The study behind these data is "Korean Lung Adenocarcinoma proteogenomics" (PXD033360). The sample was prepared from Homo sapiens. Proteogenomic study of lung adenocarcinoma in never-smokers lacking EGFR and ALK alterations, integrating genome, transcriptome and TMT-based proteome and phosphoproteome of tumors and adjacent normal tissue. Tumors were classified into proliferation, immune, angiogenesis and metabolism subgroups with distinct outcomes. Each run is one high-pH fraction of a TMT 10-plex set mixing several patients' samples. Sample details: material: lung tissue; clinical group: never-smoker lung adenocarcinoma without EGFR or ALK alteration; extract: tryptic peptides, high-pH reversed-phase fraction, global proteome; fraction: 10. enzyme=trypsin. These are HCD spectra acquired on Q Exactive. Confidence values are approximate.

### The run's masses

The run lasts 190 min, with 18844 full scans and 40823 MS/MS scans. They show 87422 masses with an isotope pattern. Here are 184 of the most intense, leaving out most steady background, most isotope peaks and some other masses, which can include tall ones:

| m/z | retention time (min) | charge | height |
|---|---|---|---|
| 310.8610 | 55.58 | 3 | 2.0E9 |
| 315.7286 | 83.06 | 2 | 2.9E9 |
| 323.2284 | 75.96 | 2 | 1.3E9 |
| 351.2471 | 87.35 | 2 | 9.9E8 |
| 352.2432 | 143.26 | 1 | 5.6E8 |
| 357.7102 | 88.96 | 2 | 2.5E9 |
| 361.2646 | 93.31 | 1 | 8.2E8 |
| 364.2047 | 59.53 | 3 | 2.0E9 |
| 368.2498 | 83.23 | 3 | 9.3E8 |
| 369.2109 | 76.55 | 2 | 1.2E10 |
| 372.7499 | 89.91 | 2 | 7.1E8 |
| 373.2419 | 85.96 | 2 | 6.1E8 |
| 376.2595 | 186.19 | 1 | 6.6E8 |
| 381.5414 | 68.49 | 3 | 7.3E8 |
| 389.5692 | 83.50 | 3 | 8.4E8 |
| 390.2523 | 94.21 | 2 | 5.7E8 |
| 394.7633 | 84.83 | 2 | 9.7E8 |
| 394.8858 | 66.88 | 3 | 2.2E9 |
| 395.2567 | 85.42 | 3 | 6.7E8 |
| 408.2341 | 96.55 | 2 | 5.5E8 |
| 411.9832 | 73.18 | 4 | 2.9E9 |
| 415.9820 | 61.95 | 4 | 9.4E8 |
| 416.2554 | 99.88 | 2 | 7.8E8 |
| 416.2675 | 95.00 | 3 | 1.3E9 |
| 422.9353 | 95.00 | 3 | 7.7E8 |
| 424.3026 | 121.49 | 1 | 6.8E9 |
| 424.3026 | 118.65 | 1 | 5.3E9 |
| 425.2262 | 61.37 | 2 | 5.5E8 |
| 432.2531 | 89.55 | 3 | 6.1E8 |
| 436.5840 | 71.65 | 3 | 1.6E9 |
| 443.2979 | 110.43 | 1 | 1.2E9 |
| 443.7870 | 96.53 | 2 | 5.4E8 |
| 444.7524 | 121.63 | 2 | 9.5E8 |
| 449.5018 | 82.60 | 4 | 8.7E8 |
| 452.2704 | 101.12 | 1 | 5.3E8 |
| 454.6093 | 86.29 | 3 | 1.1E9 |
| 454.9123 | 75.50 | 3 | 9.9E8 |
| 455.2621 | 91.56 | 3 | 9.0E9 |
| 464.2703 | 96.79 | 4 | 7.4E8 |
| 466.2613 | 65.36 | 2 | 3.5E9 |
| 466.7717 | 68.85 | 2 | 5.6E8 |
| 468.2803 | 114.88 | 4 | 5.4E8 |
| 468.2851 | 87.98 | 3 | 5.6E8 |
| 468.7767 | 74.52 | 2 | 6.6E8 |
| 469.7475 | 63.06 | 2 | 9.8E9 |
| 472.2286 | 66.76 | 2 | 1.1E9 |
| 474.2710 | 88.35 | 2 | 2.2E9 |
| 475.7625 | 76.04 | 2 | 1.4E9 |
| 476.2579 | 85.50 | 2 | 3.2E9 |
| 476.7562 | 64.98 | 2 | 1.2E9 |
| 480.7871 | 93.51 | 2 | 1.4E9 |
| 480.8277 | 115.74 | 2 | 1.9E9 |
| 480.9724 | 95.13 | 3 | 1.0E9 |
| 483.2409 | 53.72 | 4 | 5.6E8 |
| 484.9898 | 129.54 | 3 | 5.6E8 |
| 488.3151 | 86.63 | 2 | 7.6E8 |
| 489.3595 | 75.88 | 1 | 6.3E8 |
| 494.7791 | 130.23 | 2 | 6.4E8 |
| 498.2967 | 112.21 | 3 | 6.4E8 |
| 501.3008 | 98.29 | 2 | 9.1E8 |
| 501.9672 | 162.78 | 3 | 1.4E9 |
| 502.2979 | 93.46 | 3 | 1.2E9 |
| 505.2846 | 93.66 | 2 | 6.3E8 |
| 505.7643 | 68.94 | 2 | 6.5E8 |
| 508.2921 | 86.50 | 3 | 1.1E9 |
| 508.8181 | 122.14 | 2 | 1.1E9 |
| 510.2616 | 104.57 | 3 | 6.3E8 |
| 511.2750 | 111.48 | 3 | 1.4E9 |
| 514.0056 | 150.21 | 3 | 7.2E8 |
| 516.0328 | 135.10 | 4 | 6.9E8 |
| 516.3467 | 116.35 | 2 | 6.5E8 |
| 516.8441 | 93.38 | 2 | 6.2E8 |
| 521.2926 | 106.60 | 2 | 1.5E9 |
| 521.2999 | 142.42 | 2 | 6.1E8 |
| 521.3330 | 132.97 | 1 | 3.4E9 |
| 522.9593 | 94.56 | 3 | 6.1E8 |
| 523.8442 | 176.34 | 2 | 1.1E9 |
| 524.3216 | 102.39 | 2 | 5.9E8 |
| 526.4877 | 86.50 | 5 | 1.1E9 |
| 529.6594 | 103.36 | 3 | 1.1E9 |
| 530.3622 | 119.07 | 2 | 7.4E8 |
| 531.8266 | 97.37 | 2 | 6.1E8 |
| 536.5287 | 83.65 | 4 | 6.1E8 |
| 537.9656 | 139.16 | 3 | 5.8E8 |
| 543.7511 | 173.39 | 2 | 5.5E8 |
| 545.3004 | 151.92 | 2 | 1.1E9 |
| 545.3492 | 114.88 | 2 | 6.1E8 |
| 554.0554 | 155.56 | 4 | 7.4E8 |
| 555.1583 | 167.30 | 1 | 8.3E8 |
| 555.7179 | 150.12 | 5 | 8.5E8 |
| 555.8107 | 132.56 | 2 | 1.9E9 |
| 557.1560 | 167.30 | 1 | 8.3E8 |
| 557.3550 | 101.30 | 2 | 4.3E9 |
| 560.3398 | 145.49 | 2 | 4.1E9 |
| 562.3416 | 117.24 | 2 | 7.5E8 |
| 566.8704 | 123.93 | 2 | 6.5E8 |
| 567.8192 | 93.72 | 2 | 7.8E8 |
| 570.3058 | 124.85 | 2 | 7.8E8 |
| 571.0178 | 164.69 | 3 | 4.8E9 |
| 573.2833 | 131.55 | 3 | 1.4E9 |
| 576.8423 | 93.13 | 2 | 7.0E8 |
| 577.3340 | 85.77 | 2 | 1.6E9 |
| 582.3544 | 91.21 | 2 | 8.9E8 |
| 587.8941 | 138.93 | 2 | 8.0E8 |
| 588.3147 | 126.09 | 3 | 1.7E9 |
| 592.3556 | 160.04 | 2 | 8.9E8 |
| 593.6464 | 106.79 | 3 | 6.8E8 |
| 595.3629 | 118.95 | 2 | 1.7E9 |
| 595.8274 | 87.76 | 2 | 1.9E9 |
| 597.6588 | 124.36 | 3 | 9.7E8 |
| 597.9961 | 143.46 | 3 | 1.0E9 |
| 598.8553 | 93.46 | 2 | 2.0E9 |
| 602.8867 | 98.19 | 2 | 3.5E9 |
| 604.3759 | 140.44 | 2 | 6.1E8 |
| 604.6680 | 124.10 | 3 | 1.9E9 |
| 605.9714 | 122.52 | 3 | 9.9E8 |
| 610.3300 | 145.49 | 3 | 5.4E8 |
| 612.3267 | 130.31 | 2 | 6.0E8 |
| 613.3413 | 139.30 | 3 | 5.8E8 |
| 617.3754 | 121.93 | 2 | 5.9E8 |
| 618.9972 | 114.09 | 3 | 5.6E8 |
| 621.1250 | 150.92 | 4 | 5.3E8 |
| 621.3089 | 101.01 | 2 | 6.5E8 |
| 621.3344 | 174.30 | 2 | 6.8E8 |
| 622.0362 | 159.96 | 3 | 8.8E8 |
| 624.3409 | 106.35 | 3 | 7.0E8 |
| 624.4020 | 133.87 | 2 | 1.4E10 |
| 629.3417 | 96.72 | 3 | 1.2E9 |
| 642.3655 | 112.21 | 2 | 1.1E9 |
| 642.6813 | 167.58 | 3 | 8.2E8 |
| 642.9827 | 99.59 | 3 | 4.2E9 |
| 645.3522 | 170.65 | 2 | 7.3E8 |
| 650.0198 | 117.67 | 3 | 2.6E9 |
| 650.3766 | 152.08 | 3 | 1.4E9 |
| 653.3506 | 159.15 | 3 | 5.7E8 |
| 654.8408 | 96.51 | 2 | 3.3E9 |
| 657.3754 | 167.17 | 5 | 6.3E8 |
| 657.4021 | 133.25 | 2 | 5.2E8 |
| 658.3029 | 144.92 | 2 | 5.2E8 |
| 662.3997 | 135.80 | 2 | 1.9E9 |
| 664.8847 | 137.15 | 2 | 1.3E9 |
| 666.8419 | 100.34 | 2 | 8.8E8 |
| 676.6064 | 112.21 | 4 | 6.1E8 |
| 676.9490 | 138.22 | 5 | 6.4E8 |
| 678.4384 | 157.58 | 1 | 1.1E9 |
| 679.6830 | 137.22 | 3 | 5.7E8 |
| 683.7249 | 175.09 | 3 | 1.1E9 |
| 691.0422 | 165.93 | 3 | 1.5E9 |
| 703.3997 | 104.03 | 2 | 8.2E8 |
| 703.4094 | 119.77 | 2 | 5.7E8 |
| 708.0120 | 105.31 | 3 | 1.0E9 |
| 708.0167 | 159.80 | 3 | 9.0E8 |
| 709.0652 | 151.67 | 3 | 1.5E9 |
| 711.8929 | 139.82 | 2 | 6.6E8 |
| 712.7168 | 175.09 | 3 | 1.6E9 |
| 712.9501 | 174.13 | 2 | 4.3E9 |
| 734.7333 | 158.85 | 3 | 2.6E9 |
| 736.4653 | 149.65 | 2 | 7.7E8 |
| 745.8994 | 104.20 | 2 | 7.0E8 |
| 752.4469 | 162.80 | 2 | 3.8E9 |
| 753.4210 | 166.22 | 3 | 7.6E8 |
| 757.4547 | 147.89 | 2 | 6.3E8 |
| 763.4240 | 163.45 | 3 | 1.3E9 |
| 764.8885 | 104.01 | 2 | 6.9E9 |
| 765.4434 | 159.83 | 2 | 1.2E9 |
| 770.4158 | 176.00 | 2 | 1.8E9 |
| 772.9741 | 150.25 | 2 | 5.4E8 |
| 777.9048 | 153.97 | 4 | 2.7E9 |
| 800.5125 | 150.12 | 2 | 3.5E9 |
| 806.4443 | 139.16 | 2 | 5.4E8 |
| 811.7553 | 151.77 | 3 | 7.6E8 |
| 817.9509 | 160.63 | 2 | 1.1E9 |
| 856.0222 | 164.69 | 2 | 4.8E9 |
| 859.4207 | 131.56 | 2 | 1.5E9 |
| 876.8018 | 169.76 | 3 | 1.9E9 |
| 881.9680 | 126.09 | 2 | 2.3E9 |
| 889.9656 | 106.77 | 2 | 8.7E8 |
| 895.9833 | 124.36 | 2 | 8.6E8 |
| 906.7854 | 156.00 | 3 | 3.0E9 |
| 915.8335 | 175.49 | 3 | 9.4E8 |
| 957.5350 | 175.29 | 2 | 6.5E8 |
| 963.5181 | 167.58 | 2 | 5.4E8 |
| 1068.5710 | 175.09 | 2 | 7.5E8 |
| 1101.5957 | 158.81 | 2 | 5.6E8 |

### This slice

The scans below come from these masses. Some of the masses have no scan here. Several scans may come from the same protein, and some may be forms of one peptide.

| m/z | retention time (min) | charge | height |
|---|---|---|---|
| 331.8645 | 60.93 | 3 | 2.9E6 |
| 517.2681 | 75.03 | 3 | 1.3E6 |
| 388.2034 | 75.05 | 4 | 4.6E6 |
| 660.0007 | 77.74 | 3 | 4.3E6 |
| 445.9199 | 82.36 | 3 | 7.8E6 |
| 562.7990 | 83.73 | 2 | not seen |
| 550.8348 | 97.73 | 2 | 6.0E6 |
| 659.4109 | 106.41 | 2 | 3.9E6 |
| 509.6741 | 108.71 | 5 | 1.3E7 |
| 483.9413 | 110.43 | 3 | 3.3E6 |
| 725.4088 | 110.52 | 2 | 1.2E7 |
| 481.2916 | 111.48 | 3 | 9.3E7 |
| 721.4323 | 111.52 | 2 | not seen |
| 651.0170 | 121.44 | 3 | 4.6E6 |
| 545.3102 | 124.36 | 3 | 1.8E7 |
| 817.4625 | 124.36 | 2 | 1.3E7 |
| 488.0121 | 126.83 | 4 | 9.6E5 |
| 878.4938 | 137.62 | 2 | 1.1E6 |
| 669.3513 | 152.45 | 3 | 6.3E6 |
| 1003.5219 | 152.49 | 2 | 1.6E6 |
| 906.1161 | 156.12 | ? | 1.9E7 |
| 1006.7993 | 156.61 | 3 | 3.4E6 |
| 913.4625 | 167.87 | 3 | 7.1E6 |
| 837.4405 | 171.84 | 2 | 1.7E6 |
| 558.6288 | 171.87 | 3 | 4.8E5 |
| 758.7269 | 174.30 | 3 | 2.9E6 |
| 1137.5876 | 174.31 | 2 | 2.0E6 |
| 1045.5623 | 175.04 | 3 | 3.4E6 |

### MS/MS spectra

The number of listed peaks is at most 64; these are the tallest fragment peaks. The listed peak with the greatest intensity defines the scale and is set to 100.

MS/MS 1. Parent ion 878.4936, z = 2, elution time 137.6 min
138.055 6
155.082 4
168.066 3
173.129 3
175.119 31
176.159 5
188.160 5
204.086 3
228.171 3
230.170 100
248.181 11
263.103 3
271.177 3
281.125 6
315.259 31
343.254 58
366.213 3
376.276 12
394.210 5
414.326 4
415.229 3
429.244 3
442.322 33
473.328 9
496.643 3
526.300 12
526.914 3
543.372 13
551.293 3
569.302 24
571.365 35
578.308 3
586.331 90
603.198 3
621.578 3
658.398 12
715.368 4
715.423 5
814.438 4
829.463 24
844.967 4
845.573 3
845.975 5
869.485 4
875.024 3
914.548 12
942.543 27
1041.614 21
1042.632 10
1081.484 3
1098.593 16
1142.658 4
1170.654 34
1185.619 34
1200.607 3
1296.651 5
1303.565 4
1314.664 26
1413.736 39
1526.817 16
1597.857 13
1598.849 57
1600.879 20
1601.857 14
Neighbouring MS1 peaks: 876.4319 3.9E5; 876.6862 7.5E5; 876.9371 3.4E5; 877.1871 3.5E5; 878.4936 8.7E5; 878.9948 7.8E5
Suggested sequence: no reliable match

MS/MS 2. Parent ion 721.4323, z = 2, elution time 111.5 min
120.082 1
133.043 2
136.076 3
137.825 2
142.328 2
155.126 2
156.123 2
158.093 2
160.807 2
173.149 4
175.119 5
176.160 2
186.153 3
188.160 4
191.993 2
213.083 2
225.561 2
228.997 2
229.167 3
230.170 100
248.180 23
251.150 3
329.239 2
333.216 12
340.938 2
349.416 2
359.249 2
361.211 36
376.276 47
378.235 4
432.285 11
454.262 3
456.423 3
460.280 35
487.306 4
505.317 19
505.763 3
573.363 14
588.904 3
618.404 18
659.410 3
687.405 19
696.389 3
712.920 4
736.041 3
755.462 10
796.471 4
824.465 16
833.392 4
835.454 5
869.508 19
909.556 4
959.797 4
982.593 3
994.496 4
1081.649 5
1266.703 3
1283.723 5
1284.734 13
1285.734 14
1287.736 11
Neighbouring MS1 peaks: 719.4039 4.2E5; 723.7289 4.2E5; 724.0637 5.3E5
Suggested sequence: [+229.1629]-MVINHLEK[+229.1629] (confidence 99%)
Protein: T-complex protein 1 subunit theta (CCT8, P50990)
Ion assignments: 230.170 [tag ion], 251.150 [int. HL], 333.216 [a1], 359.249 [y1-NH3], 361.211 [b1], 376.276 [y1], 378.235 [y4 2+], 432.285 [a2], 460.280 [b2], 487.306 [y2-H2O], 505.317 [y2], 573.363 [b3], 618.404 [y3], 659.410 [a4], 687.405 [b4], 712.920 [prec-NH3 2+], 755.462 [y4], 796.471 [a5], 824.465 [b5], 869.508 [y5], 982.593 [y6], 1081.649 [y7]

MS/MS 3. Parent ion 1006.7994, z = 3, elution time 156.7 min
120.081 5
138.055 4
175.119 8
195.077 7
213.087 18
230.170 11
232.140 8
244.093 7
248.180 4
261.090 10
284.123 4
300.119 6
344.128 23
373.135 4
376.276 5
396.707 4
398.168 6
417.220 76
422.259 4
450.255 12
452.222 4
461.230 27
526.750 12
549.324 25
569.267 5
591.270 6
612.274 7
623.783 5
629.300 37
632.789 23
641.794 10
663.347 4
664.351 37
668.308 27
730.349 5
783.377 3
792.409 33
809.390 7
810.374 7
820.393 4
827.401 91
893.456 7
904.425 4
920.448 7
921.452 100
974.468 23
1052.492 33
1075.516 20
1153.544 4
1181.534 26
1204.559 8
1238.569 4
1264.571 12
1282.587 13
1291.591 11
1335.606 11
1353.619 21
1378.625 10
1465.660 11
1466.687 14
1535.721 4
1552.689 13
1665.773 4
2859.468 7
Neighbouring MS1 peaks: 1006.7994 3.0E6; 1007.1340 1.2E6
Suggested sequence: [+229.1629]-GYVDQEMETALSSSSETFPTPDGQGR (confidence 99%)
Protein: Epiplakin (EPPK1, P58107)
Ion assignments: 120.081 [F immonium], 175.119 [y1], 213.087 [int. PD], 230.170 [tag ion], 232.140 [y2], 244.093 [int. DQ], 261.090 [int. EM], 373.135 [int. DQE], 398.168 [int. PDGQ], 417.220 [y4], 422.259 [a2], 450.255 [b2], 549.324 [b3], 612.274 [y6-NH3], 629.300 [y6], 664.351 [b4], 730.349 [y7], 792.409 [b5], 809.390 [y8-H2O], 810.374 [y8-NH3], 827.401 [y8], 893.456 [a6], 904.425 [b6-NH3], 921.452 [b6], 974.468 [y9], 1052.492 [b7], 1075.516 [y10], 1153.544 [a8], 1181.534 [b8], 1204.559 [y11], 1264.571 [b9-H2O], 1282.587 [b9], 1291.591 [y12], 1335.606 [b10-H2O], 1353.619 [b10], 1378.625 [y13], 1465.660 [y14], 1535.721 [b12-H2O], 1552.689 [y15], 1665.773 [y16]

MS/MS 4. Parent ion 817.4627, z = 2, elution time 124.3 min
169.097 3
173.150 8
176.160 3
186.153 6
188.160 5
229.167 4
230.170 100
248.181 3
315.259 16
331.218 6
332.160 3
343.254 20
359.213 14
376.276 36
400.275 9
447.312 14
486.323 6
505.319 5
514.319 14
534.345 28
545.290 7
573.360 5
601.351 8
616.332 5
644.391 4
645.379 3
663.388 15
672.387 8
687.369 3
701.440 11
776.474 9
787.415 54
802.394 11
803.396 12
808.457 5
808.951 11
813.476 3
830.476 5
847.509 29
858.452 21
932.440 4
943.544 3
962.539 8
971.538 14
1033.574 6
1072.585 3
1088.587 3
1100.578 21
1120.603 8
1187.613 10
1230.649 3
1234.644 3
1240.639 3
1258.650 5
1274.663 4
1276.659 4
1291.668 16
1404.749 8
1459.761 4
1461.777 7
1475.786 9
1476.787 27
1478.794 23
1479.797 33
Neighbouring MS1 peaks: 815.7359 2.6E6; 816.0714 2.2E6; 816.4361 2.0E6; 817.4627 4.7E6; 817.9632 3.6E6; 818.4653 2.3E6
Suggested sequence: [+229.1629]-LGNSADALESAK[+229.1629] (confidence 99%)
Protein: Peroxisomal membrane protein 11B (PEX11B, O96011)
Ion assignments: 230.170 [tag ion], 315.259 [a1], 343.254 [b1], 376.276 [y1], 400.275 [b2], 447.312 [y2], 486.323 [a3], 514.319 [b3], 534.345 [y3], 573.360 [a4], 601.351 [b4], 644.391 [a5], 645.379 [y4-H2O], 663.388 [y4], 672.387 [b5], 776.474 [y5], 787.415 [b6], 808.457 [prec-H2O 2+], 808.951 [prec-NH3 2+], 830.476 [y6-NH3], 847.509 [y6], 858.452 [b7], 943.544 [a8], 962.539 [y7], 971.538 [b8], 1033.574 [y8], 1072.585 [a9], 1100.578 [b9], 1120.603 [y9], 1187.613 [b10], 1230.649 [a11], 1234.644 [y10], 1240.639 [b11-H2O], 1258.650 [b11], 1291.668 [y11]

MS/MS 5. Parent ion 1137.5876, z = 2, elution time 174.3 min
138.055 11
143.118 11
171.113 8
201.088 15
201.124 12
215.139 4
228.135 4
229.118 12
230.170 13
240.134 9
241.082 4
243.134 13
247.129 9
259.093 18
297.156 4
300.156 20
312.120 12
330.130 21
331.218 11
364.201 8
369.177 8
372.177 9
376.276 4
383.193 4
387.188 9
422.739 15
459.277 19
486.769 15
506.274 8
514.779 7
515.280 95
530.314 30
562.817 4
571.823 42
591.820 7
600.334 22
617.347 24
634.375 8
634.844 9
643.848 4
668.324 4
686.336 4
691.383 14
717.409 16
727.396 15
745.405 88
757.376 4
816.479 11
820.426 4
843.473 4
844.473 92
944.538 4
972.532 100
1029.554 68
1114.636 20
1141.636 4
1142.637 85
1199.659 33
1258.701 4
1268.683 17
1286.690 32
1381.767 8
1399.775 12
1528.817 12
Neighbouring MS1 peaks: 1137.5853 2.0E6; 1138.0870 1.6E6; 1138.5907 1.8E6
Suggested sequence: [+229.1629]-TQASQVQGLGSLEEAVEALD (confidence 99%)
Protein: Rho GTPase-activating protein 4 (ARHGAP4, P98171)
Ion assignments: 143.118 [int. GL-CO], 171.113 [int. GL], 201.088 [int. EA], 201.124 [int. SL], 215.139 [int. LE-CO], 228.135 [int. QV], 229.118 [y2-H2O], 230.170 [tag ion], 241.082 [int. EE-H2O], 243.134 [int. LE], 247.129 [y2], 259.093 [int. EE], 300.156 [y3-H2O], 312.120 [int. EEA-H2O], 330.130 [int. EEA], 331.218 [b1], 372.177 [int. LEE], 387.188 [int. GSLE], 459.277 [b2], 530.314 [b3], 617.347 [b4], 717.409 [a5], 727.396 [b5-H2O], 745.405 [b5], 816.479 [a6], 844.473 [b6], 944.538 [a7], 972.532 [b7], 1029.554 [b8], 1114.636 [a9], 1142.637 [b9], 1199.659 [b10], 1258.701 [a11], 1268.683 [b11-H2O], 1286.690 [b11], 1381.767 [b12-H2O], 1399.775 [b12], 1528.817 [b13]

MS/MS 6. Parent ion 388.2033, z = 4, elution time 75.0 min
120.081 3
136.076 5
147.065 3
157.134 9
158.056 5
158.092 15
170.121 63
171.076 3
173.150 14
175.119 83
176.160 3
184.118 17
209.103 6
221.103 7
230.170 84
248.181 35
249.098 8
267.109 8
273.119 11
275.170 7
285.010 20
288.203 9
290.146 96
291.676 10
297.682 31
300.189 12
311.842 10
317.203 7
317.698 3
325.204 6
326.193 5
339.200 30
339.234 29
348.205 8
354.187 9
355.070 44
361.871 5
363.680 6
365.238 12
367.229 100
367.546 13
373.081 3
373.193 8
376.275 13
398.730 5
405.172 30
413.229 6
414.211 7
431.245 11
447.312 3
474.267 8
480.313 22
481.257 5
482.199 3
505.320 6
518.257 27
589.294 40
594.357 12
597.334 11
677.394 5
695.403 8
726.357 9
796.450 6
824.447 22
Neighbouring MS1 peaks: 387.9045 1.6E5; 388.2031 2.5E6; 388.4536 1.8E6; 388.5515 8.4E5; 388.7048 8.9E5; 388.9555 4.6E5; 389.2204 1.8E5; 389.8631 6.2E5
Suggested sequence: [+229.1629]-HLNTEHALDDR (confidence 99%)
Protein: Forkhead box protein P4 (FOXP4, Q8IVH2)
Ion assignments: 158.092 [y1-NH3], 175.119 [y1], 184.118 [b1 2+], 209.103 [int. HA], 230.170 [tag ion], 249.098 [int. EH-H2O], 267.109 [int. EH], 273.119 [y2-NH3], 290.146 [y2], 297.682 [b3 2+], 339.200 [b4-H2O 2+], 339.234 [a1], 348.205 [b4 2+], 363.680 [y6 2+], 367.229 [b1], 405.172 [y3], 480.313 [b2], 481.257 [b6 2+], 482.199 [int. NTEH], 518.257 [y4], 589.294 [y5], 594.357 [b3], 677.394 [b4-H2O], 695.403 [b4], 726.357 [y6], 796.450 [a5], 824.447 [b5]

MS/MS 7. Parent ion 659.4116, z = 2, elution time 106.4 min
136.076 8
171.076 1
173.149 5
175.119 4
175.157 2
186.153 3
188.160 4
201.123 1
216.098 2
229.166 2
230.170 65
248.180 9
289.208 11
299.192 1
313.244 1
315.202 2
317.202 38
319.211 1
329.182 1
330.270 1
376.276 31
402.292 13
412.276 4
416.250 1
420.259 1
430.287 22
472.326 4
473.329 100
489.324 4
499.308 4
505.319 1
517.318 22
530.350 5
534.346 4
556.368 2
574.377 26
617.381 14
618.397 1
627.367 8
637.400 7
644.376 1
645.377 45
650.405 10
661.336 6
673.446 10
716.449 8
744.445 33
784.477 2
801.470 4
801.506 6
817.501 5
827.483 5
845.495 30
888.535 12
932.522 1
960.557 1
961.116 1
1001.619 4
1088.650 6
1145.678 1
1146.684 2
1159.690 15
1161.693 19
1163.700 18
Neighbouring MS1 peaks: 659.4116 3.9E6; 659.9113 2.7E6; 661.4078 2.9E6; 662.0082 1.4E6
Suggested sequence: [+229.1629]-SLSQVTPK[+229.1629] (confidence 99%)
Protein: Dynamin-like GTPase OPA1, mitochondrial (OPA1, O60313)
Ion assignments: 201.123 [int. LS], 216.098 [int. SQ], 230.170 [tag ion], 289.208 [a1], 317.202 [b1], 329.182 [int. LSQ], 376.276 [y1], 402.292 [a2], 412.276 [b2-H2O], 430.287 [b2], 473.329 [y2], 489.324 [a3], 499.308 [b3-H2O], 517.318 [b3], 556.368 [y3-H2O], 574.377 [y3], 617.381 [a4], 627.367 [b4-H2O], 645.377 [b4], 650.405 [prec-H2O 2+], 673.446 [y4], 716.449 [a5], 744.445 [b5], 784.477 [y5-NH3], 801.506 [y5], 817.501 [a6], 827.483 [b6-H2O], 845.495 [b6], 888.535 [y6], 1001.619 [y7]

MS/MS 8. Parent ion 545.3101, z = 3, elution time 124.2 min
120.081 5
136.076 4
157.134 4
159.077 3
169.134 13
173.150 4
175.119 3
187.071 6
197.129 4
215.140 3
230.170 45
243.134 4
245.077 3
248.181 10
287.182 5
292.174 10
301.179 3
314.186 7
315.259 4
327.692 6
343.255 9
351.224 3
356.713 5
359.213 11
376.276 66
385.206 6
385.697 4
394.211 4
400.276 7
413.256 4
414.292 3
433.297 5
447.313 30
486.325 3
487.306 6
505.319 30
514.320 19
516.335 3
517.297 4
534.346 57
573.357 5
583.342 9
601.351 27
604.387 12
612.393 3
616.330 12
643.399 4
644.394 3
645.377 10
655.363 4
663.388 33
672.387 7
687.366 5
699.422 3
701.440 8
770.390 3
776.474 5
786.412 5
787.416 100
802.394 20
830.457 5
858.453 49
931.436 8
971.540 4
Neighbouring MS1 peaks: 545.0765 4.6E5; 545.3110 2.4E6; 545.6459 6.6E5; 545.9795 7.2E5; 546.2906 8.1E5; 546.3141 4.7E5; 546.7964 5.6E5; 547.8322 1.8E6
Same neutral mass as scan 4, at another charge and at about the same time. The peaks in common include scan 4's b6, b7, b8, y1, y2, y3, y4 and y5.
Suggested sequence: [+229.1629]-LGNSADALESAK[+229.1629] (confidence 99%)
Protein: Peroxisomal membrane protein 11B (PEX11B, O96011)
Ion assignments: 159.077 [int. SA], 187.071 [int. AD], 215.140 [int. LE-CO], 230.170 [tag ion], 243.134 [int. LE], 315.259 [a1], 343.255 [b1], 376.276 [y1], 400.276 [b2], 447.313 [y2], 486.325 [a3], 514.320 [b3], 516.335 [y3-H2O], 534.346 [y3], 573.357 [a4], 583.342 [b4-H2O], 601.351 [b4], 644.394 [a5], 645.377 [y4-H2O], 655.363 [b5-NH3], 663.388 [y4], 672.387 [b5], 770.390 [b6-NH3], 776.474 [y5], 787.416 [b6], 830.457 [a7], 858.453 [b7], 971.540 [b8]

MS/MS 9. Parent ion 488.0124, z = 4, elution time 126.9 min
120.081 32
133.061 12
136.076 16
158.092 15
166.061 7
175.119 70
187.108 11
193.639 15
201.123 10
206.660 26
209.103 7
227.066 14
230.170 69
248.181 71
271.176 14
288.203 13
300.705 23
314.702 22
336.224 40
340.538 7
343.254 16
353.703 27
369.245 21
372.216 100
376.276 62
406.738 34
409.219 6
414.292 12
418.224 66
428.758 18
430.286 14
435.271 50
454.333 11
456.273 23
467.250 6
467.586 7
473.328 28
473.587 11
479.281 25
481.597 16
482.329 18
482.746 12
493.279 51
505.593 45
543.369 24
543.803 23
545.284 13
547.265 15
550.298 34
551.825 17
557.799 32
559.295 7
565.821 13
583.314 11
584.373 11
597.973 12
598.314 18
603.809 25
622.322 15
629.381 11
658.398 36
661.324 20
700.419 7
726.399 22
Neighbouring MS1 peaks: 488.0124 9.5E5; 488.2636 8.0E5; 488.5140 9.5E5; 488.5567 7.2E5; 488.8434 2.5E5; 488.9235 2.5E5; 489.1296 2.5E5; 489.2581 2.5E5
Suggested sequence: [+229.1629]-RIEDLEEERDFLR (confidence 99%)
Protein: Coiled-coil domain-containing protein 106 (CCDC106, Q9BWC9)
Ion assignments: 120.081 [F immonium], 158.092 [y1-NH3], 175.119 [y1], 193.639 [b1 2+], 230.170 [tag ion], 271.176 [y2-NH3], 288.203 [y2], 314.702 [b3 2+], 353.703 [y5 2+], 372.216 [b4 2+], 409.219 [y6-H2O 2+], 418.224 [y6 2+], 428.758 [b5 2+], 435.271 [y3], 467.250 [b9 3+], 467.586 [b9 3+ 13C], 482.329 [b2-NH3], 482.746 [y7 2+], 493.279 [b6 2+], 505.593 [b10 3+], 547.265 [y8 2+], 550.298 [y4], 557.799 [b7 2+], 603.809 [y9 2+], 622.322 [b8 2+], 661.324 [y10 2+], 726.399 [b4-NH3]

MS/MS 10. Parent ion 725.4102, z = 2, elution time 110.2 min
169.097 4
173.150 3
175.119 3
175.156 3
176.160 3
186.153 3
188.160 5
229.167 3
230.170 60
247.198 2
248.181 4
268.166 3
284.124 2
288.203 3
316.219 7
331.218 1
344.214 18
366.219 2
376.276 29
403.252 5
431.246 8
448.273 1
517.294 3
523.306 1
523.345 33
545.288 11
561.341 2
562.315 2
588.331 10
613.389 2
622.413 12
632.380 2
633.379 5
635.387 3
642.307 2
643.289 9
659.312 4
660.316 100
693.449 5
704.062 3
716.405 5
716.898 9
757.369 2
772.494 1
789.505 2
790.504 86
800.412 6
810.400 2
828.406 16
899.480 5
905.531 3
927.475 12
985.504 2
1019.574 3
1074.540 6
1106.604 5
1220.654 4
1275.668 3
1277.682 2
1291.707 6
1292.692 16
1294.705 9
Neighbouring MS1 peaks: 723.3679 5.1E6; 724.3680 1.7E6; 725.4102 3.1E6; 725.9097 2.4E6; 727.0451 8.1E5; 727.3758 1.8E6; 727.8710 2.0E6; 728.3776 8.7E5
Suggested sequence: [+229.1629]-NSNDPAVFK[+229.1629] (confidence 99%)
Protein: Platelet endothelial cell adhesion molecule (PECAM1, P16284)
Ion assignments: 169.097 [int. PA], 230.170 [tag ion], 268.166 [int. PAV], 284.124 [int. DPA], 316.219 [a1], 344.214 [b1], 376.276 [y1], 403.252 [a2], 431.246 [b2], 517.294 [a3], 523.345 [y2], 545.288 [b3], 622.413 [y3], 642.307 [b4-H2O], 643.289 [b4-NH3], 660.316 [b4], 693.449 [y4], 716.405 [prec-H2O 2+], 716.898 [prec-NH3 2+], 757.369 [b5], 790.504 [y5], 800.412 [a6], 810.400 [b6-H2O], 828.406 [b6], 899.480 [a7], 905.531 [y6], 927.475 [b7], 1019.574 [y7], 1074.540 [b8], 1106.604 [y8]

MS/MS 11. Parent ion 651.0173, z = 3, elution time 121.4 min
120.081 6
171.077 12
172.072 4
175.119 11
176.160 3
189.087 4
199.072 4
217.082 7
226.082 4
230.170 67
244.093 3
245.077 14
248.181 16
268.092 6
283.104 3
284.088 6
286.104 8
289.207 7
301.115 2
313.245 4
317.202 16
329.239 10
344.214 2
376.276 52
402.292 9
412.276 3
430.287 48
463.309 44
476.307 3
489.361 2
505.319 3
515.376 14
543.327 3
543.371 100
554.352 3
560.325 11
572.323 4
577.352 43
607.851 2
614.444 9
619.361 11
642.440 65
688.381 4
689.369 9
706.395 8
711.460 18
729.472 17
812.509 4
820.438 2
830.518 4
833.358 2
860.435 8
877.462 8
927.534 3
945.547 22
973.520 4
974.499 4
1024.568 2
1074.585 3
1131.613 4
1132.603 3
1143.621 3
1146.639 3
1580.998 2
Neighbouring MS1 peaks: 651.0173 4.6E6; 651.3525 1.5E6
Suggested sequence: [+229.1629]-SLLVSTDEGNENSK[+229.1629] (confidence 99%)
Protein: 3'-5' exoribonuclease HELZ2 (HELZ2, Q9BYK8)
Ion assignments: 171.077 [int. ST-H2O], 172.072 [int. GN], 189.087 [int. ST], 199.072 [int. TD-H2O], 217.082 [int. TD], 226.082 [int. NE-H2O], 230.170 [tag ion], 244.093 [int. NE], 245.077 [int. DE], 283.104 [int. EGN-H2O], 289.207 [a1], 301.115 [int. EGN], 317.202 [b1], 376.276 [y1], 402.292 [a2], 412.276 [b2-H2O], 430.287 [b2], 463.309 [y2], 515.376 [a3], 543.371 [b3], 560.325 [y3-NH3], 577.352 [y3], 614.444 [a4], 642.440 [b4], 688.381 [y4-H2O], 689.369 [y4-NH3], 706.395 [y4], 711.460 [b5-H2O], 729.472 [b5], 812.509 [b6-H2O], 820.438 [y5], 830.518 [b6], 860.435 [y6-NH3], 877.462 [y6], 927.534 [b7-H2O], 945.547 [b7], 1074.585 [b8], 1131.613 [b9]

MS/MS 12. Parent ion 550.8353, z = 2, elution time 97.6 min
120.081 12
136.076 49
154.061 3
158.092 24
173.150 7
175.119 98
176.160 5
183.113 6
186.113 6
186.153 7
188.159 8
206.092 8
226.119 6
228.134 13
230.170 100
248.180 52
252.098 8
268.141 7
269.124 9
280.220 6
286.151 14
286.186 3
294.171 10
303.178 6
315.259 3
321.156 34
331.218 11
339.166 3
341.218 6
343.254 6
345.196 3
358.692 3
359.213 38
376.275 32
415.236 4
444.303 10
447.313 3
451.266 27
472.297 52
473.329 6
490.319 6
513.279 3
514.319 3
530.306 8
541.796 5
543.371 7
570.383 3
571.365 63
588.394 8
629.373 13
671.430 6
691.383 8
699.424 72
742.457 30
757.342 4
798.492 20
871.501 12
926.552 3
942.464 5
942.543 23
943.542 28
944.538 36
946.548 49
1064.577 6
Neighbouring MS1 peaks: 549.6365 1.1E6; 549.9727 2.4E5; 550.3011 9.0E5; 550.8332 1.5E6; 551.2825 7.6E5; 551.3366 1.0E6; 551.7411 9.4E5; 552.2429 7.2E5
Suggested sequence: [+229.1629]-ELVQVQR (confidence 99%)
Protein: 3'-5' exoribonuclease HELZ2 (HELZ2, Q9BYK8)
Ion assignments: 158.092 [y1-NH3], 175.119 [y1], 228.134 [int. VQ], 230.170 [tag ion], 286.151 [y2-NH3], 303.178 [y2], 331.218 [a1], 341.218 [int. LVQ], 359.213 [b1], 444.303 [a2], 472.297 [b2], 513.279 [y4-NH3], 530.306 [y4], 543.371 [a3], 571.365 [b3], 629.373 [y5], 671.430 [a4], 699.424 [b4], 742.457 [y6], 798.492 [b5], 926.552 [b6]

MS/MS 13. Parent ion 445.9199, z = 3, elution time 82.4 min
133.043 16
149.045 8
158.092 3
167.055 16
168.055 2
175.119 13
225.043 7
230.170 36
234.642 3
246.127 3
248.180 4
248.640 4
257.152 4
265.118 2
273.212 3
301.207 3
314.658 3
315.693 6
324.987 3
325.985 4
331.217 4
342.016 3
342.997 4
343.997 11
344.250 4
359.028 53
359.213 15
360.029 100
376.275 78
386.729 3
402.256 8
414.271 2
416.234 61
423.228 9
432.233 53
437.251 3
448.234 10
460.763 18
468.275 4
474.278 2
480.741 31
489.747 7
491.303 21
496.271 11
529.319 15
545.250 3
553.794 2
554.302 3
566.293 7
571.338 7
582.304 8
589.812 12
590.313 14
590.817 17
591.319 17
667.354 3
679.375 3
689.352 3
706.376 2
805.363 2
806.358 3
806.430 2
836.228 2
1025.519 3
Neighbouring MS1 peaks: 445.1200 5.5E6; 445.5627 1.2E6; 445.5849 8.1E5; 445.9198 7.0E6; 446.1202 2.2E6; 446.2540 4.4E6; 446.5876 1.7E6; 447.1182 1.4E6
Suggested sequence: [+229.1629]-ADLC[+57.0215]RDK[+229.1629] (confidence 99%)
Protein: Microfibrillar-associated protein 2 (MFAP2, P55001)
Ion assignments: 133.043 [C(cam) immonium], 230.170 [tag ion], 273.212 [a1], 301.207 [b1], 315.693 [y3-NH3 2+], 376.275 [y1], 416.234 [b2], 423.228 [b5 2+], 460.763 [y5 2+], 474.278 [y2-NH3], 480.741 [b6 2+], 491.303 [y2], 529.319 [b3], 545.250 [int. DLC[+57.0215]R], 689.352 [b4]

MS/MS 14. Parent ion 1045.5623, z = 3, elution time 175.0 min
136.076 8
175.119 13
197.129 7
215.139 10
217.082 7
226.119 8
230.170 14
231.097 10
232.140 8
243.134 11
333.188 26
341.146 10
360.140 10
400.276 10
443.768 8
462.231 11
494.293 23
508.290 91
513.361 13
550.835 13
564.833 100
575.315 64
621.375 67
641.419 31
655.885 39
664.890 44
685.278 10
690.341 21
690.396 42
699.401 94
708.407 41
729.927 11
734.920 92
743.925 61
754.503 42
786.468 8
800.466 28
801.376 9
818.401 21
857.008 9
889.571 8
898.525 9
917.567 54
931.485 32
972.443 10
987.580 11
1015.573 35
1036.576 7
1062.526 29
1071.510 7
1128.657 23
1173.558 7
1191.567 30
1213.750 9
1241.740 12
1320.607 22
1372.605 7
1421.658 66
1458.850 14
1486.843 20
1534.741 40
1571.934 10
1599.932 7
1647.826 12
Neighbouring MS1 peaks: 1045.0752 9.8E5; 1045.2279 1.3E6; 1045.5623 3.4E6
Suggested sequence: [+229.1629]-RQITASELLSSAIITEEMLQDLETGR as its M+1 isotope (confidence 99%)
Protein: Epiplakin (EPPK1, P58107)
Ion assignments: 175.119 [y1], 197.129 [int. IT-H2O], 215.139 [int. IT], 217.082 [int. SE], 230.170 [tag ion], 231.097 [int. TE], 232.140 [y2], 243.134 [int. EL], 333.188 [y3], 360.140 [int. TEE], 443.768 [b6 2+], 462.231 [y4], 508.290 [b7 2+], 564.833 [b8 2+], 575.315 [y5], 621.375 [b9 2+], 655.885 [b10-H2O 2+], 664.890 [b10 2+], 690.341 [y6], 699.401 [b11-H2O 2+], 708.407 [b11 2+], 734.920 [b12-H2O 2+], 743.925 [b12 2+], 800.466 [b13 2+], 801.376 [y7-NH3], 818.401 [y7], 857.008 [b14 2+], 898.525 [b15-H2O 2+], 931.485 [y8], 987.580 [a7], 1015.573 [b7], 1036.576 [b17 2+], 1062.526 [y9], 1128.657 [b8], 1173.558 [y10-H2O], 1191.567 [y10], 1213.750 [a9], 1241.740 [b9], 1320.607 [y11], 1421.658 [y12], 1458.850 [a12], 1486.843 [b12], 1534.741 [y13], 1571.934 [a13], 1599.932 [b13], 1647.826 [y14]

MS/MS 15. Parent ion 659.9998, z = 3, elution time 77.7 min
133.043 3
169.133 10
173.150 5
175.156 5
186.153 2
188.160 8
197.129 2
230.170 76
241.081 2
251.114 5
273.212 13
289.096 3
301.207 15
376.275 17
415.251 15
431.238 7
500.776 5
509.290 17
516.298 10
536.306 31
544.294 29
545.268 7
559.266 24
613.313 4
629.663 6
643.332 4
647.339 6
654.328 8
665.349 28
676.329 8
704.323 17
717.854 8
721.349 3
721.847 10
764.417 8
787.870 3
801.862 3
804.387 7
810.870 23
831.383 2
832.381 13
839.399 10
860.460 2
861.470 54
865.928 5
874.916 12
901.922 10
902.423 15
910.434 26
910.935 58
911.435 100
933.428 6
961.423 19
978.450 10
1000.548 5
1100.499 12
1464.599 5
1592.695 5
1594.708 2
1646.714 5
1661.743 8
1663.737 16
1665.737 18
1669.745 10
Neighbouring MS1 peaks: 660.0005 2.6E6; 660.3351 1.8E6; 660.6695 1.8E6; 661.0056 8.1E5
Suggested sequence: [+229.1629]-ANEC[+57.0215]QERPVEC[+57.0215]K[+229.1629] (confidence 99%)
Protein: XIAP-associated factor 1 (XAF1, Q6GPH4)
Ion assignments: 133.043 [C(cam) immonium], 169.133 [int. PV-CO], 197.129 [int. PV], 230.170 [tag ion], 273.212 [a1], 289.096 [int. C[+57.0215]Q], 301.207 [b1], 376.275 [y1], 415.251 [b2], 431.238 [y5 2+], 500.776 [y6-NH3 2+], 509.290 [y6 2+], 516.298 [a3], 536.306 [y2], 544.294 [b3], 559.266 [b7 2+], 647.339 [y3-H2O], 654.328 [prec-NH3 3+], 665.349 [y3], 676.329 [a4], 704.323 [b4], 717.854 [y9 2+], 721.847 [b10 2+], 764.417 [y4], 801.862 [b11 2+], 804.387 [a5], 832.381 [b5], 839.399 [y11 2+], 861.470 [y5], 933.428 [a6], 961.423 [b6], 1000.548 [y6-NH3], 1100.499 [b7-NH3]

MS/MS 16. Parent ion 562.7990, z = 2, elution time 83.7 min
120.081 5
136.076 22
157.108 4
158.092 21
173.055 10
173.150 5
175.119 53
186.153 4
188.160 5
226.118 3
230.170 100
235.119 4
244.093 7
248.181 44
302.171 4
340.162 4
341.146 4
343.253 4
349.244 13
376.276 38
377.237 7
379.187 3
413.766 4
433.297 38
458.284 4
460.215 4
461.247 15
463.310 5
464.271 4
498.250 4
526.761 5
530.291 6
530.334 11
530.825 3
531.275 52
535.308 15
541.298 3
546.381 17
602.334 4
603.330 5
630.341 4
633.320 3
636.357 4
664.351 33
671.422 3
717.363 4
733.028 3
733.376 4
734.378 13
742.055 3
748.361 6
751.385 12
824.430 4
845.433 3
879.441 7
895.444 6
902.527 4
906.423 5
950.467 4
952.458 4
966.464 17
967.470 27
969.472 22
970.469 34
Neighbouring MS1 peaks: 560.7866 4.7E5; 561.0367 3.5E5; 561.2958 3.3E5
Suggested sequence: [+229.1629]-FSAQ[+0.9840]SQAR (confidence 99%)
Protein: Peroxisomal membrane protein 11B (PEX11B, O96011)
Ion assignments: 120.081 [F immonium], 157.108 [y1-H2O], 158.092 [y1-NH3], 175.119 [y1], 230.170 [tag ion], 349.244 [a1], 377.237 [b1], 461.247 [y4], 464.271 [b2], 535.308 [b3], 636.357 [a4], 664.351 [b4], 733.376 [b5-H2O], 748.361 [y7], 751.385 [b5], 879.441 [b6]

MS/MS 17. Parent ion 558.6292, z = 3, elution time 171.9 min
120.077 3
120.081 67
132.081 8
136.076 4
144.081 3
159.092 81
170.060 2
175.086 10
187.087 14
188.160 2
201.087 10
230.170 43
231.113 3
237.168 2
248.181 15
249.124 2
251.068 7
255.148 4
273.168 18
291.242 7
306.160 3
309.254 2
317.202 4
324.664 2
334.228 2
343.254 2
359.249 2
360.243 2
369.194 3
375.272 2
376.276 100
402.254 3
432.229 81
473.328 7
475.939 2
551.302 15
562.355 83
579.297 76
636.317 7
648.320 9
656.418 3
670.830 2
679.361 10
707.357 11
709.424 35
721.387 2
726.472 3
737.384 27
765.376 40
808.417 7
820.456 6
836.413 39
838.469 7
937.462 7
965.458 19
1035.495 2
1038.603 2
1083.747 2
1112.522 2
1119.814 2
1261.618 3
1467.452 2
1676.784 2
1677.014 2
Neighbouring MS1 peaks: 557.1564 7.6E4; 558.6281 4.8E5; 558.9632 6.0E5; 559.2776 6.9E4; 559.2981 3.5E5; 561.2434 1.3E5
Suggested sequence: [+229.1629]-SDFWAEFWK[+229.1629] (confidence 99%)
Protein: Acetoacetyl-CoA synthetase (AACS, Q86V21)
Ion assignments: 120.081 [F immonium], 159.092 [W immonium], 201.087 [int. AE], 230.170 [tag ion], 273.168 [y2-NH3 2+], 317.202 [b1], 359.249 [y1-NH3], 376.276 [y1], 432.229 [b2], 551.302 [a3], 562.355 [y2], 579.297 [b3], 670.830 [y8-NH3 2+], 709.424 [y3], 737.384 [a4], 765.376 [b4], 808.417 [a5], 820.456 [y4-H2O], 836.413 [b5], 838.469 [y4], 937.462 [a6], 965.458 [b6], 1112.522 [b7]

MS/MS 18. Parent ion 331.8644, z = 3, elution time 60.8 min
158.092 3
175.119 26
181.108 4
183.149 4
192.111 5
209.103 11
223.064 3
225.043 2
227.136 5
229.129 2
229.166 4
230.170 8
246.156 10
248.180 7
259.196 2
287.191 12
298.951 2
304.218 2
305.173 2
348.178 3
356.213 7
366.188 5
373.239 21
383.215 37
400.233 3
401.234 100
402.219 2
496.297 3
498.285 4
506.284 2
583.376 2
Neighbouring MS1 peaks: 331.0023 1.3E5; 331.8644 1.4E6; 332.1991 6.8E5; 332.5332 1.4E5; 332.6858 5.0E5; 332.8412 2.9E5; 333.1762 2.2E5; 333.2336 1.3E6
Suggested sequence: [+229.1629]-GNPIHAR (confidence 99%)
Protein: 3'-5' exoribonuclease HELZ2 (HELZ2, Q9BYK8)
Ion assignments: 158.092 [y1-NH3], 175.119 [y1], 181.108 [int. HA-CO], 192.111 [y3 2+], 209.103 [int. HA], 229.129 [y2-NH3], 230.170 [tag ion], 246.156 [y2], 259.196 [a1], 287.191 [b1], 366.188 [y3-NH3], 373.239 [a2], 383.215 [y3], 401.234 [b2], 496.297 [y4], 498.285 [b3]

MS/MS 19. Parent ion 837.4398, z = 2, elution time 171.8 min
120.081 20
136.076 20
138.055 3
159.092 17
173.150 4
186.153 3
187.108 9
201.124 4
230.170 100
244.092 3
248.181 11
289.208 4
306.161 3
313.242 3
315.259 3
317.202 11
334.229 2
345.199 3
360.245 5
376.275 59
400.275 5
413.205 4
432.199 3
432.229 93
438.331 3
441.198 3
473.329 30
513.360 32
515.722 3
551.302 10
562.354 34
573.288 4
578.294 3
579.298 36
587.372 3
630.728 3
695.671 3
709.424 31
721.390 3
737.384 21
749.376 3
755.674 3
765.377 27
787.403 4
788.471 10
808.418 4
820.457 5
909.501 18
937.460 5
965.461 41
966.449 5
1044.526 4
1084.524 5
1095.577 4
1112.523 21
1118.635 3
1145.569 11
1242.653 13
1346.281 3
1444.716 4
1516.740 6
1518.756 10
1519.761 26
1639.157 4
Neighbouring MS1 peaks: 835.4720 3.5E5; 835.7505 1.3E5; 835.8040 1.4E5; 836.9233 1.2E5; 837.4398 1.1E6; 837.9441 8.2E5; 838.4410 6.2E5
Same neutral mass as scan 17, in a different charge state and at about the same time. Shared peaks include scan 17's b2, b3, b4, b6, b7, y1, y2 and y3.
Suggested sequence: [+229.1629]-SDFWAEFWK[+229.1629] (confidence 99%)
Protein: Acetoacetyl-CoA synthetase (AACS, Q86V21)
Ion assignments: 120.081 [F immonium], 159.092 [W immonium], 230.170 [tag ion], 289.208 [a1], 317.202 [b1], 376.275 [y1], 432.229 [b2], 551.302 [a3], 562.354 [y2], 579.298 [b3], 709.424 [y3], 737.384 [a4], 765.377 [b4], 820.457 [y4-H2O], 909.501 [y5], 937.460 [a6], 965.461 [b6], 1084.524 [a7], 1095.577 [y6], 1112.523 [b7], 1242.653 [y7]

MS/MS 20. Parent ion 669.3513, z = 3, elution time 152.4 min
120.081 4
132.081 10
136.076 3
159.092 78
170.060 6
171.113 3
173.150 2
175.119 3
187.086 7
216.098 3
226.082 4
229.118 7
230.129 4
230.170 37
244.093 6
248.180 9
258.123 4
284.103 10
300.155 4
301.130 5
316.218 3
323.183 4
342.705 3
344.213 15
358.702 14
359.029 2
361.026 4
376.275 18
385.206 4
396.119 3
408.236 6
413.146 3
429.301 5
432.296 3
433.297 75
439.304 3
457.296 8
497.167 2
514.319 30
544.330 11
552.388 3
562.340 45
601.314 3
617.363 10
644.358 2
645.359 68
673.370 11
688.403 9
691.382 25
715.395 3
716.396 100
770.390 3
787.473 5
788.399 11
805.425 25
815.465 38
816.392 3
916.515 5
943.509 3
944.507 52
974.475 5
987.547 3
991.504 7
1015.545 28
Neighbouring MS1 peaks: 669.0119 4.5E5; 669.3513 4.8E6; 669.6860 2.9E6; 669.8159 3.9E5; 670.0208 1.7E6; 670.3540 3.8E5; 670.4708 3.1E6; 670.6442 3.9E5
Suggested sequence: [+229.1629]-NLGMAVEAWNEEGK[+229.1629] (confidence 99%)
Protein: Acetoacetyl-CoA synthetase (AACS, Q86V21)
Ion assignments: 159.092 [W immonium], 171.113 [int. LG], 216.098 [int. NE-CO], 226.082 [int. NE-H2O], 229.118 [int. VE], 230.129 [int. AW-CO], 230.170 [tag ion], 244.093 [int. NE], 258.123 [int. AW], 300.155 [int. AVE], 301.130 [int. WN], 316.218 [a1], 344.213 [b1], 376.275 [y1], 429.301 [a2], 433.297 [y2], 457.296 [b2], 514.319 [b3], 544.330 [y3-H2O], 562.340 [y3], 617.363 [a4], 645.359 [b4], 673.370 [y4-H2O], 688.403 [a5], 691.382 [y4], 716.396 [b5], 787.473 [a6], 788.399 [y5-NH3], 805.425 [y5], 815.465 [b6], 916.515 [a7], 944.507 [b7], 974.475 [y6-NH3], 987.547 [a8], 991.504 [y6], 1015.545 [b8]

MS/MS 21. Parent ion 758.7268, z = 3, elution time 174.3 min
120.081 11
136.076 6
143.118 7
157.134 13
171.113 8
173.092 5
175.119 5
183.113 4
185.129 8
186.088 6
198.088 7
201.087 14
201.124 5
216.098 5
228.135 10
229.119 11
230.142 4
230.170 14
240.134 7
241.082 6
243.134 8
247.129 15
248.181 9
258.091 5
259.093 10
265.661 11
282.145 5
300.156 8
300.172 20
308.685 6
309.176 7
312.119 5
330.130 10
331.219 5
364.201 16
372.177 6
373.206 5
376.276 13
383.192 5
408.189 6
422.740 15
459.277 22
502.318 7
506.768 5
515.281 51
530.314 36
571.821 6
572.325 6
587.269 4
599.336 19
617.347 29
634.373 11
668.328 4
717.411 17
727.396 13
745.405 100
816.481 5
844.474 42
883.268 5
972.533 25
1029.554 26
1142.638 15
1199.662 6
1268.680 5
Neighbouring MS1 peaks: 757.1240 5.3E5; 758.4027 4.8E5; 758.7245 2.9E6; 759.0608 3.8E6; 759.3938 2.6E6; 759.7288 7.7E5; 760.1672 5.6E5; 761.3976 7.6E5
Same neutral mass as scan 5, at another charge and at about the same time. Recurring here: scan 5's b4, b5, b6, b7, b8, b9, b10 and y2.
Suggested sequence: [+229.1629]-TQASQVQGLGSLEEAVEALD (confidence 99%)
Protein: Rho GTPase-activating protein 4 (ARHGAP4, P98171)
Ion assignments: 143.118 [int. GL-CO], 157.134 [int. AL-CO], 171.113 [int. GL], 173.092 [int. EA-CO], 183.113 [int. SL-H2O], 185.129 [int. AL], 186.088 [int. QG], 198.088 [int. SQ-H2O], 201.087 [int. EA], 201.124 [int. SL], 216.098 [int. SQ], 228.135 [int. QV], 229.119 [y2-H2O], 230.170 [tag ion], 241.082 [int. EE-H2O], 243.134 [int. LE], 247.129 [y2], 259.093 [int. EE], 300.156 [y3-H2O], 312.119 [int. EEA-H2O], 330.130 [int. EEA], 331.219 [b1], 372.177 [int. LEE], 459.277 [b2], 502.318 [a3], 530.314 [b3], 599.336 [b4-H2O], 617.347 [b4], 717.411 [a5], 727.396 [b5-H2O], 745.405 [b5], 816.481 [a6], 844.474 [b6], 972.533 [b7], 1029.554 [b8], 1142.638 [b9], 1199.662 [b10], 1268.680 [b11-H2O]

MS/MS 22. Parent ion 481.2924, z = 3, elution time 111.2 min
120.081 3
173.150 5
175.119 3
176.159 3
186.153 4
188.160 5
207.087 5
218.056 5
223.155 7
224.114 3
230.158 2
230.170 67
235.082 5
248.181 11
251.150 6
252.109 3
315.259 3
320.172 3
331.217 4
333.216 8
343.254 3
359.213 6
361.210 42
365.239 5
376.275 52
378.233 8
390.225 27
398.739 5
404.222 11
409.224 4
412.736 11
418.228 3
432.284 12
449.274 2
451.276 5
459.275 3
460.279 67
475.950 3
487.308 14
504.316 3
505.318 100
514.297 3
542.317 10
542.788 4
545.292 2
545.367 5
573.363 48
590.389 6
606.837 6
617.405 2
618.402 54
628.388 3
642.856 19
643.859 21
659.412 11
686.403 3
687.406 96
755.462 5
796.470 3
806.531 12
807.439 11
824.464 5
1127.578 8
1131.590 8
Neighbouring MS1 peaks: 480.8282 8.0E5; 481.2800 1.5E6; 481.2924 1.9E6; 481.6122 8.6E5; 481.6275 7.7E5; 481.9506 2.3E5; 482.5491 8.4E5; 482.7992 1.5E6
Same neutral mass as scan 2, in a different charge state and at about the same time. The peaks in common include scan 2's b3, b4, b5, y1, y2, y3, y4 and y4 2+.
Suggested sequence: [+229.1629]-MVINHLEK[+229.1629] (confidence 99%)
Protein: T-complex protein 1 subunit theta (CCT8, P50990)
Ion assignments: 223.155 [int. HL-CO], 224.114 [int. NH-CO], 230.170 [tag ion], 251.150 [int. HL], 252.109 [int. NH], 333.216 [a1], 361.210 [b1], 376.275 [y1], 378.233 [y4 2+], 404.222 [b5-NH3 2+], 412.736 [b5 2+], 432.284 [a2], 460.279 [b2], 487.308 [y2-H2O], 505.318 [y2], 545.367 [a3], 573.363 [b3], 618.402 [y3], 659.412 [a4], 687.406 [b4], 755.462 [y4], 796.470 [a5], 807.439 [b5-NH3], 824.464 [b5]

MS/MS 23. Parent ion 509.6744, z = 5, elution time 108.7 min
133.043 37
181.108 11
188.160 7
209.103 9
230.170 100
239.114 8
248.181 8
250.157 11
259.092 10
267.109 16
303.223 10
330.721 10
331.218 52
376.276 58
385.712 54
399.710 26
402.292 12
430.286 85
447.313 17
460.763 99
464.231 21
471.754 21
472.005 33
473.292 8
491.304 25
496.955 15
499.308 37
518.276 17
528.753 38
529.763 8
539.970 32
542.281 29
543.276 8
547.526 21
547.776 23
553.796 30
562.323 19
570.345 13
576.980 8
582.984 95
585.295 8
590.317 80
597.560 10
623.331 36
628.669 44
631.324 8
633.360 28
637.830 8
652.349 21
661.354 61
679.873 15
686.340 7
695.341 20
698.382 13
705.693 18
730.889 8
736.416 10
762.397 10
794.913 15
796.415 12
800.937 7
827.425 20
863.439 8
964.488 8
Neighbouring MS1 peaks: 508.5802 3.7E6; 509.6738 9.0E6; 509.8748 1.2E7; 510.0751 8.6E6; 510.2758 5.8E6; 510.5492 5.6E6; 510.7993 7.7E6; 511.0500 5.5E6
Against scan 13, the neutral mass is about 1208.60 Da heavier. The peaks in common include that scan's y1, y2 and y5 2+.
Suggested sequence: [+229.1629]-TVC[+57.0215]AHEELLRADLC[+57.0215]RDK[+229.1629] (confidence 99%)
Protein: Microfibrillar-associated protein 2 (MFAP2, P55001)
Ion assignments: 133.043 [C(cam) immonium], 181.108 [int. AH-CO], 209.103 [int. AH], 230.170 [tag ion], 239.114 [int. HE-CO], 259.092 [int. EE], 267.109 [int. HE], 303.223 [a1], 331.218 [b1], 376.276 [y1], 399.710 [b5 2+], 402.292 [a2], 430.286 [b2], 460.763 [y5 2+], 464.231 [b6 2+], 473.292 [y2-H2O], 491.304 [y2], 496.955 [y10 3+], 518.276 [y6 2+], 528.753 [b7 2+], 539.970 [y11 3+], 542.281 [b12 3+], 553.796 [y7 2+], 562.323 [a3], 582.984 [y12 3+], 585.295 [b8 2+], 590.317 [b3], 623.331 [y8-NH3 2+], 628.669 [y13 3+], 633.360 [a4], 652.349 [y14 3+], 661.354 [b4], 679.873 [y9-NH3 2+], 705.693 [y15 3+], 736.416 [y10-NH3 2+], 800.937 [y11-NH3 2+]

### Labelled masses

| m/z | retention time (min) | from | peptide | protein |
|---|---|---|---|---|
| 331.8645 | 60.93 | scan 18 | [+229.1629]-GNPIHAR | HELZ2 |
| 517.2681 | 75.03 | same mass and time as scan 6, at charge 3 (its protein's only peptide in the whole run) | [+229.1629]-HLNTEHALDDR | FOXP4 (rests on one peptide) |
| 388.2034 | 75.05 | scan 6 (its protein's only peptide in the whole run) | [+229.1629]-HLNTEHALDDR | FOXP4 (rests on one peptide) |
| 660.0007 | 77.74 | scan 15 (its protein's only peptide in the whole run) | [+229.1629]-ANEC[+57.0215]QERPVEC[+57.0215]K[+229.1629] | XAF1 (rests on one peptide) |
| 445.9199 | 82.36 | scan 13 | [+229.1629]-ADLC[+57.0215]RDK[+229.1629] | MFAP2 |
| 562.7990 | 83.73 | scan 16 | [+229.1629]-FSAQ[+0.9840]SQAR | PEX11B |
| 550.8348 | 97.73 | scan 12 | [+229.1629]-ELVQVQR | HELZ2 |
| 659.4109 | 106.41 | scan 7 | [+229.1629]-SLSQVTPK[+229.1629] | OPA1 |
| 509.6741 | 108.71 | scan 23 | [+229.1629]-TVC[+57.0215]AHEELLRADLC[+57.0215]RDK[+229.1629] | MFAP2 |
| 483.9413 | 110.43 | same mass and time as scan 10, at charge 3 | [+229.1629]-NSNDPAVFK[+229.1629] | PECAM1 |
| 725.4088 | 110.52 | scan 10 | [+229.1629]-NSNDPAVFK[+229.1629] | PECAM1 |
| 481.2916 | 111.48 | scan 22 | [+229.1629]-MVINHLEK[+229.1629] | CCT8 |
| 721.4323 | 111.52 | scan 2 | [+229.1629]-MVINHLEK[+229.1629] | CCT8 |
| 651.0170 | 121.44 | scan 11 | [+229.1629]-SLLVSTDEGNENSK[+229.1629] | HELZ2 |
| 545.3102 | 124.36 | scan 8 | [+229.1629]-LGNSADALESAK[+229.1629] | PEX11B |
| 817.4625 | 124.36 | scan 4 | [+229.1629]-LGNSADALESAK[+229.1629] | PEX11B |
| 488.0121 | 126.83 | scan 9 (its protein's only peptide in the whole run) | [+229.1629]-RIEDLEEERDFLR | CCDC106 (rests on one peptide) |
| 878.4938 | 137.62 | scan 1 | unknown | - |
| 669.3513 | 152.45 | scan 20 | [+229.1629]-NLGMAVEAWNEEGK[+229.1629] | AACS |
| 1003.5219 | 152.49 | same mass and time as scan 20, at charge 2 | [+229.1629]-NLGMAVEAWNEEGK[+229.1629] | AACS |
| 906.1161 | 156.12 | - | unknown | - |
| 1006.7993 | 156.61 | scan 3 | [+229.1629]-GYVDQEMETALSSSSETFPTPDGQGR | EPPK1 |
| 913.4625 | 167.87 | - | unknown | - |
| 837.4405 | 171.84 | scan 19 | [+229.1629]-SDFWAEFWK[+229.1629] | AACS |
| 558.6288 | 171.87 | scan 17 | [+229.1629]-SDFWAEFWK[+229.1629] | AACS |
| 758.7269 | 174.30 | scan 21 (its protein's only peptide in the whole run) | [+229.1629]-TQASQVQGLGSLEEAVEALD | ARHGAP4 (rests on one peptide) |
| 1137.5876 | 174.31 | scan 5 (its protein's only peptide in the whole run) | [+229.1629]-TQASQVQGLGSLEEAVEALD | ARHGAP4 (rests on one peptide) |
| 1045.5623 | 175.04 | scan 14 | [+229.1629]-RQITASELLSSAIITEEMLQDLETGR as its M+1 isotope | EPPK1 |

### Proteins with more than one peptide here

- Scans 3 and 14: 2 peptides of Epiplakin (EPPK1, P58107). These scans cover residues 1067-1092 and 2179-2204 of its 5088 residues.
- Scans 4, 8 and 16: 2 peptides of Peroxisomal membrane protein 11B (PEX11B, O96011). These scans cover residues 7-14 and 61-72 of its 259 residues.
- Scans 11, 12 and 18: 3 peptides of 3'-5' exoribonuclease HELZ2 (HELZ2, Q9BYK8). These scans cover residues 1009-1015, 2105-2111 and 2725-2738 of its 2896 residues.
- Scans 13 and 23: 2 peptides of Microfibrillar-associated protein 2 (MFAP2, P55001). These scans cover residues 140-156 of its 183 residues.
- Scans 17, 19 and 20: 2 peptides of Acetoacetyl-CoA synthetase (AACS, Q86V21). These scans cover residues 59-67 and 463-476 of its 672 residues.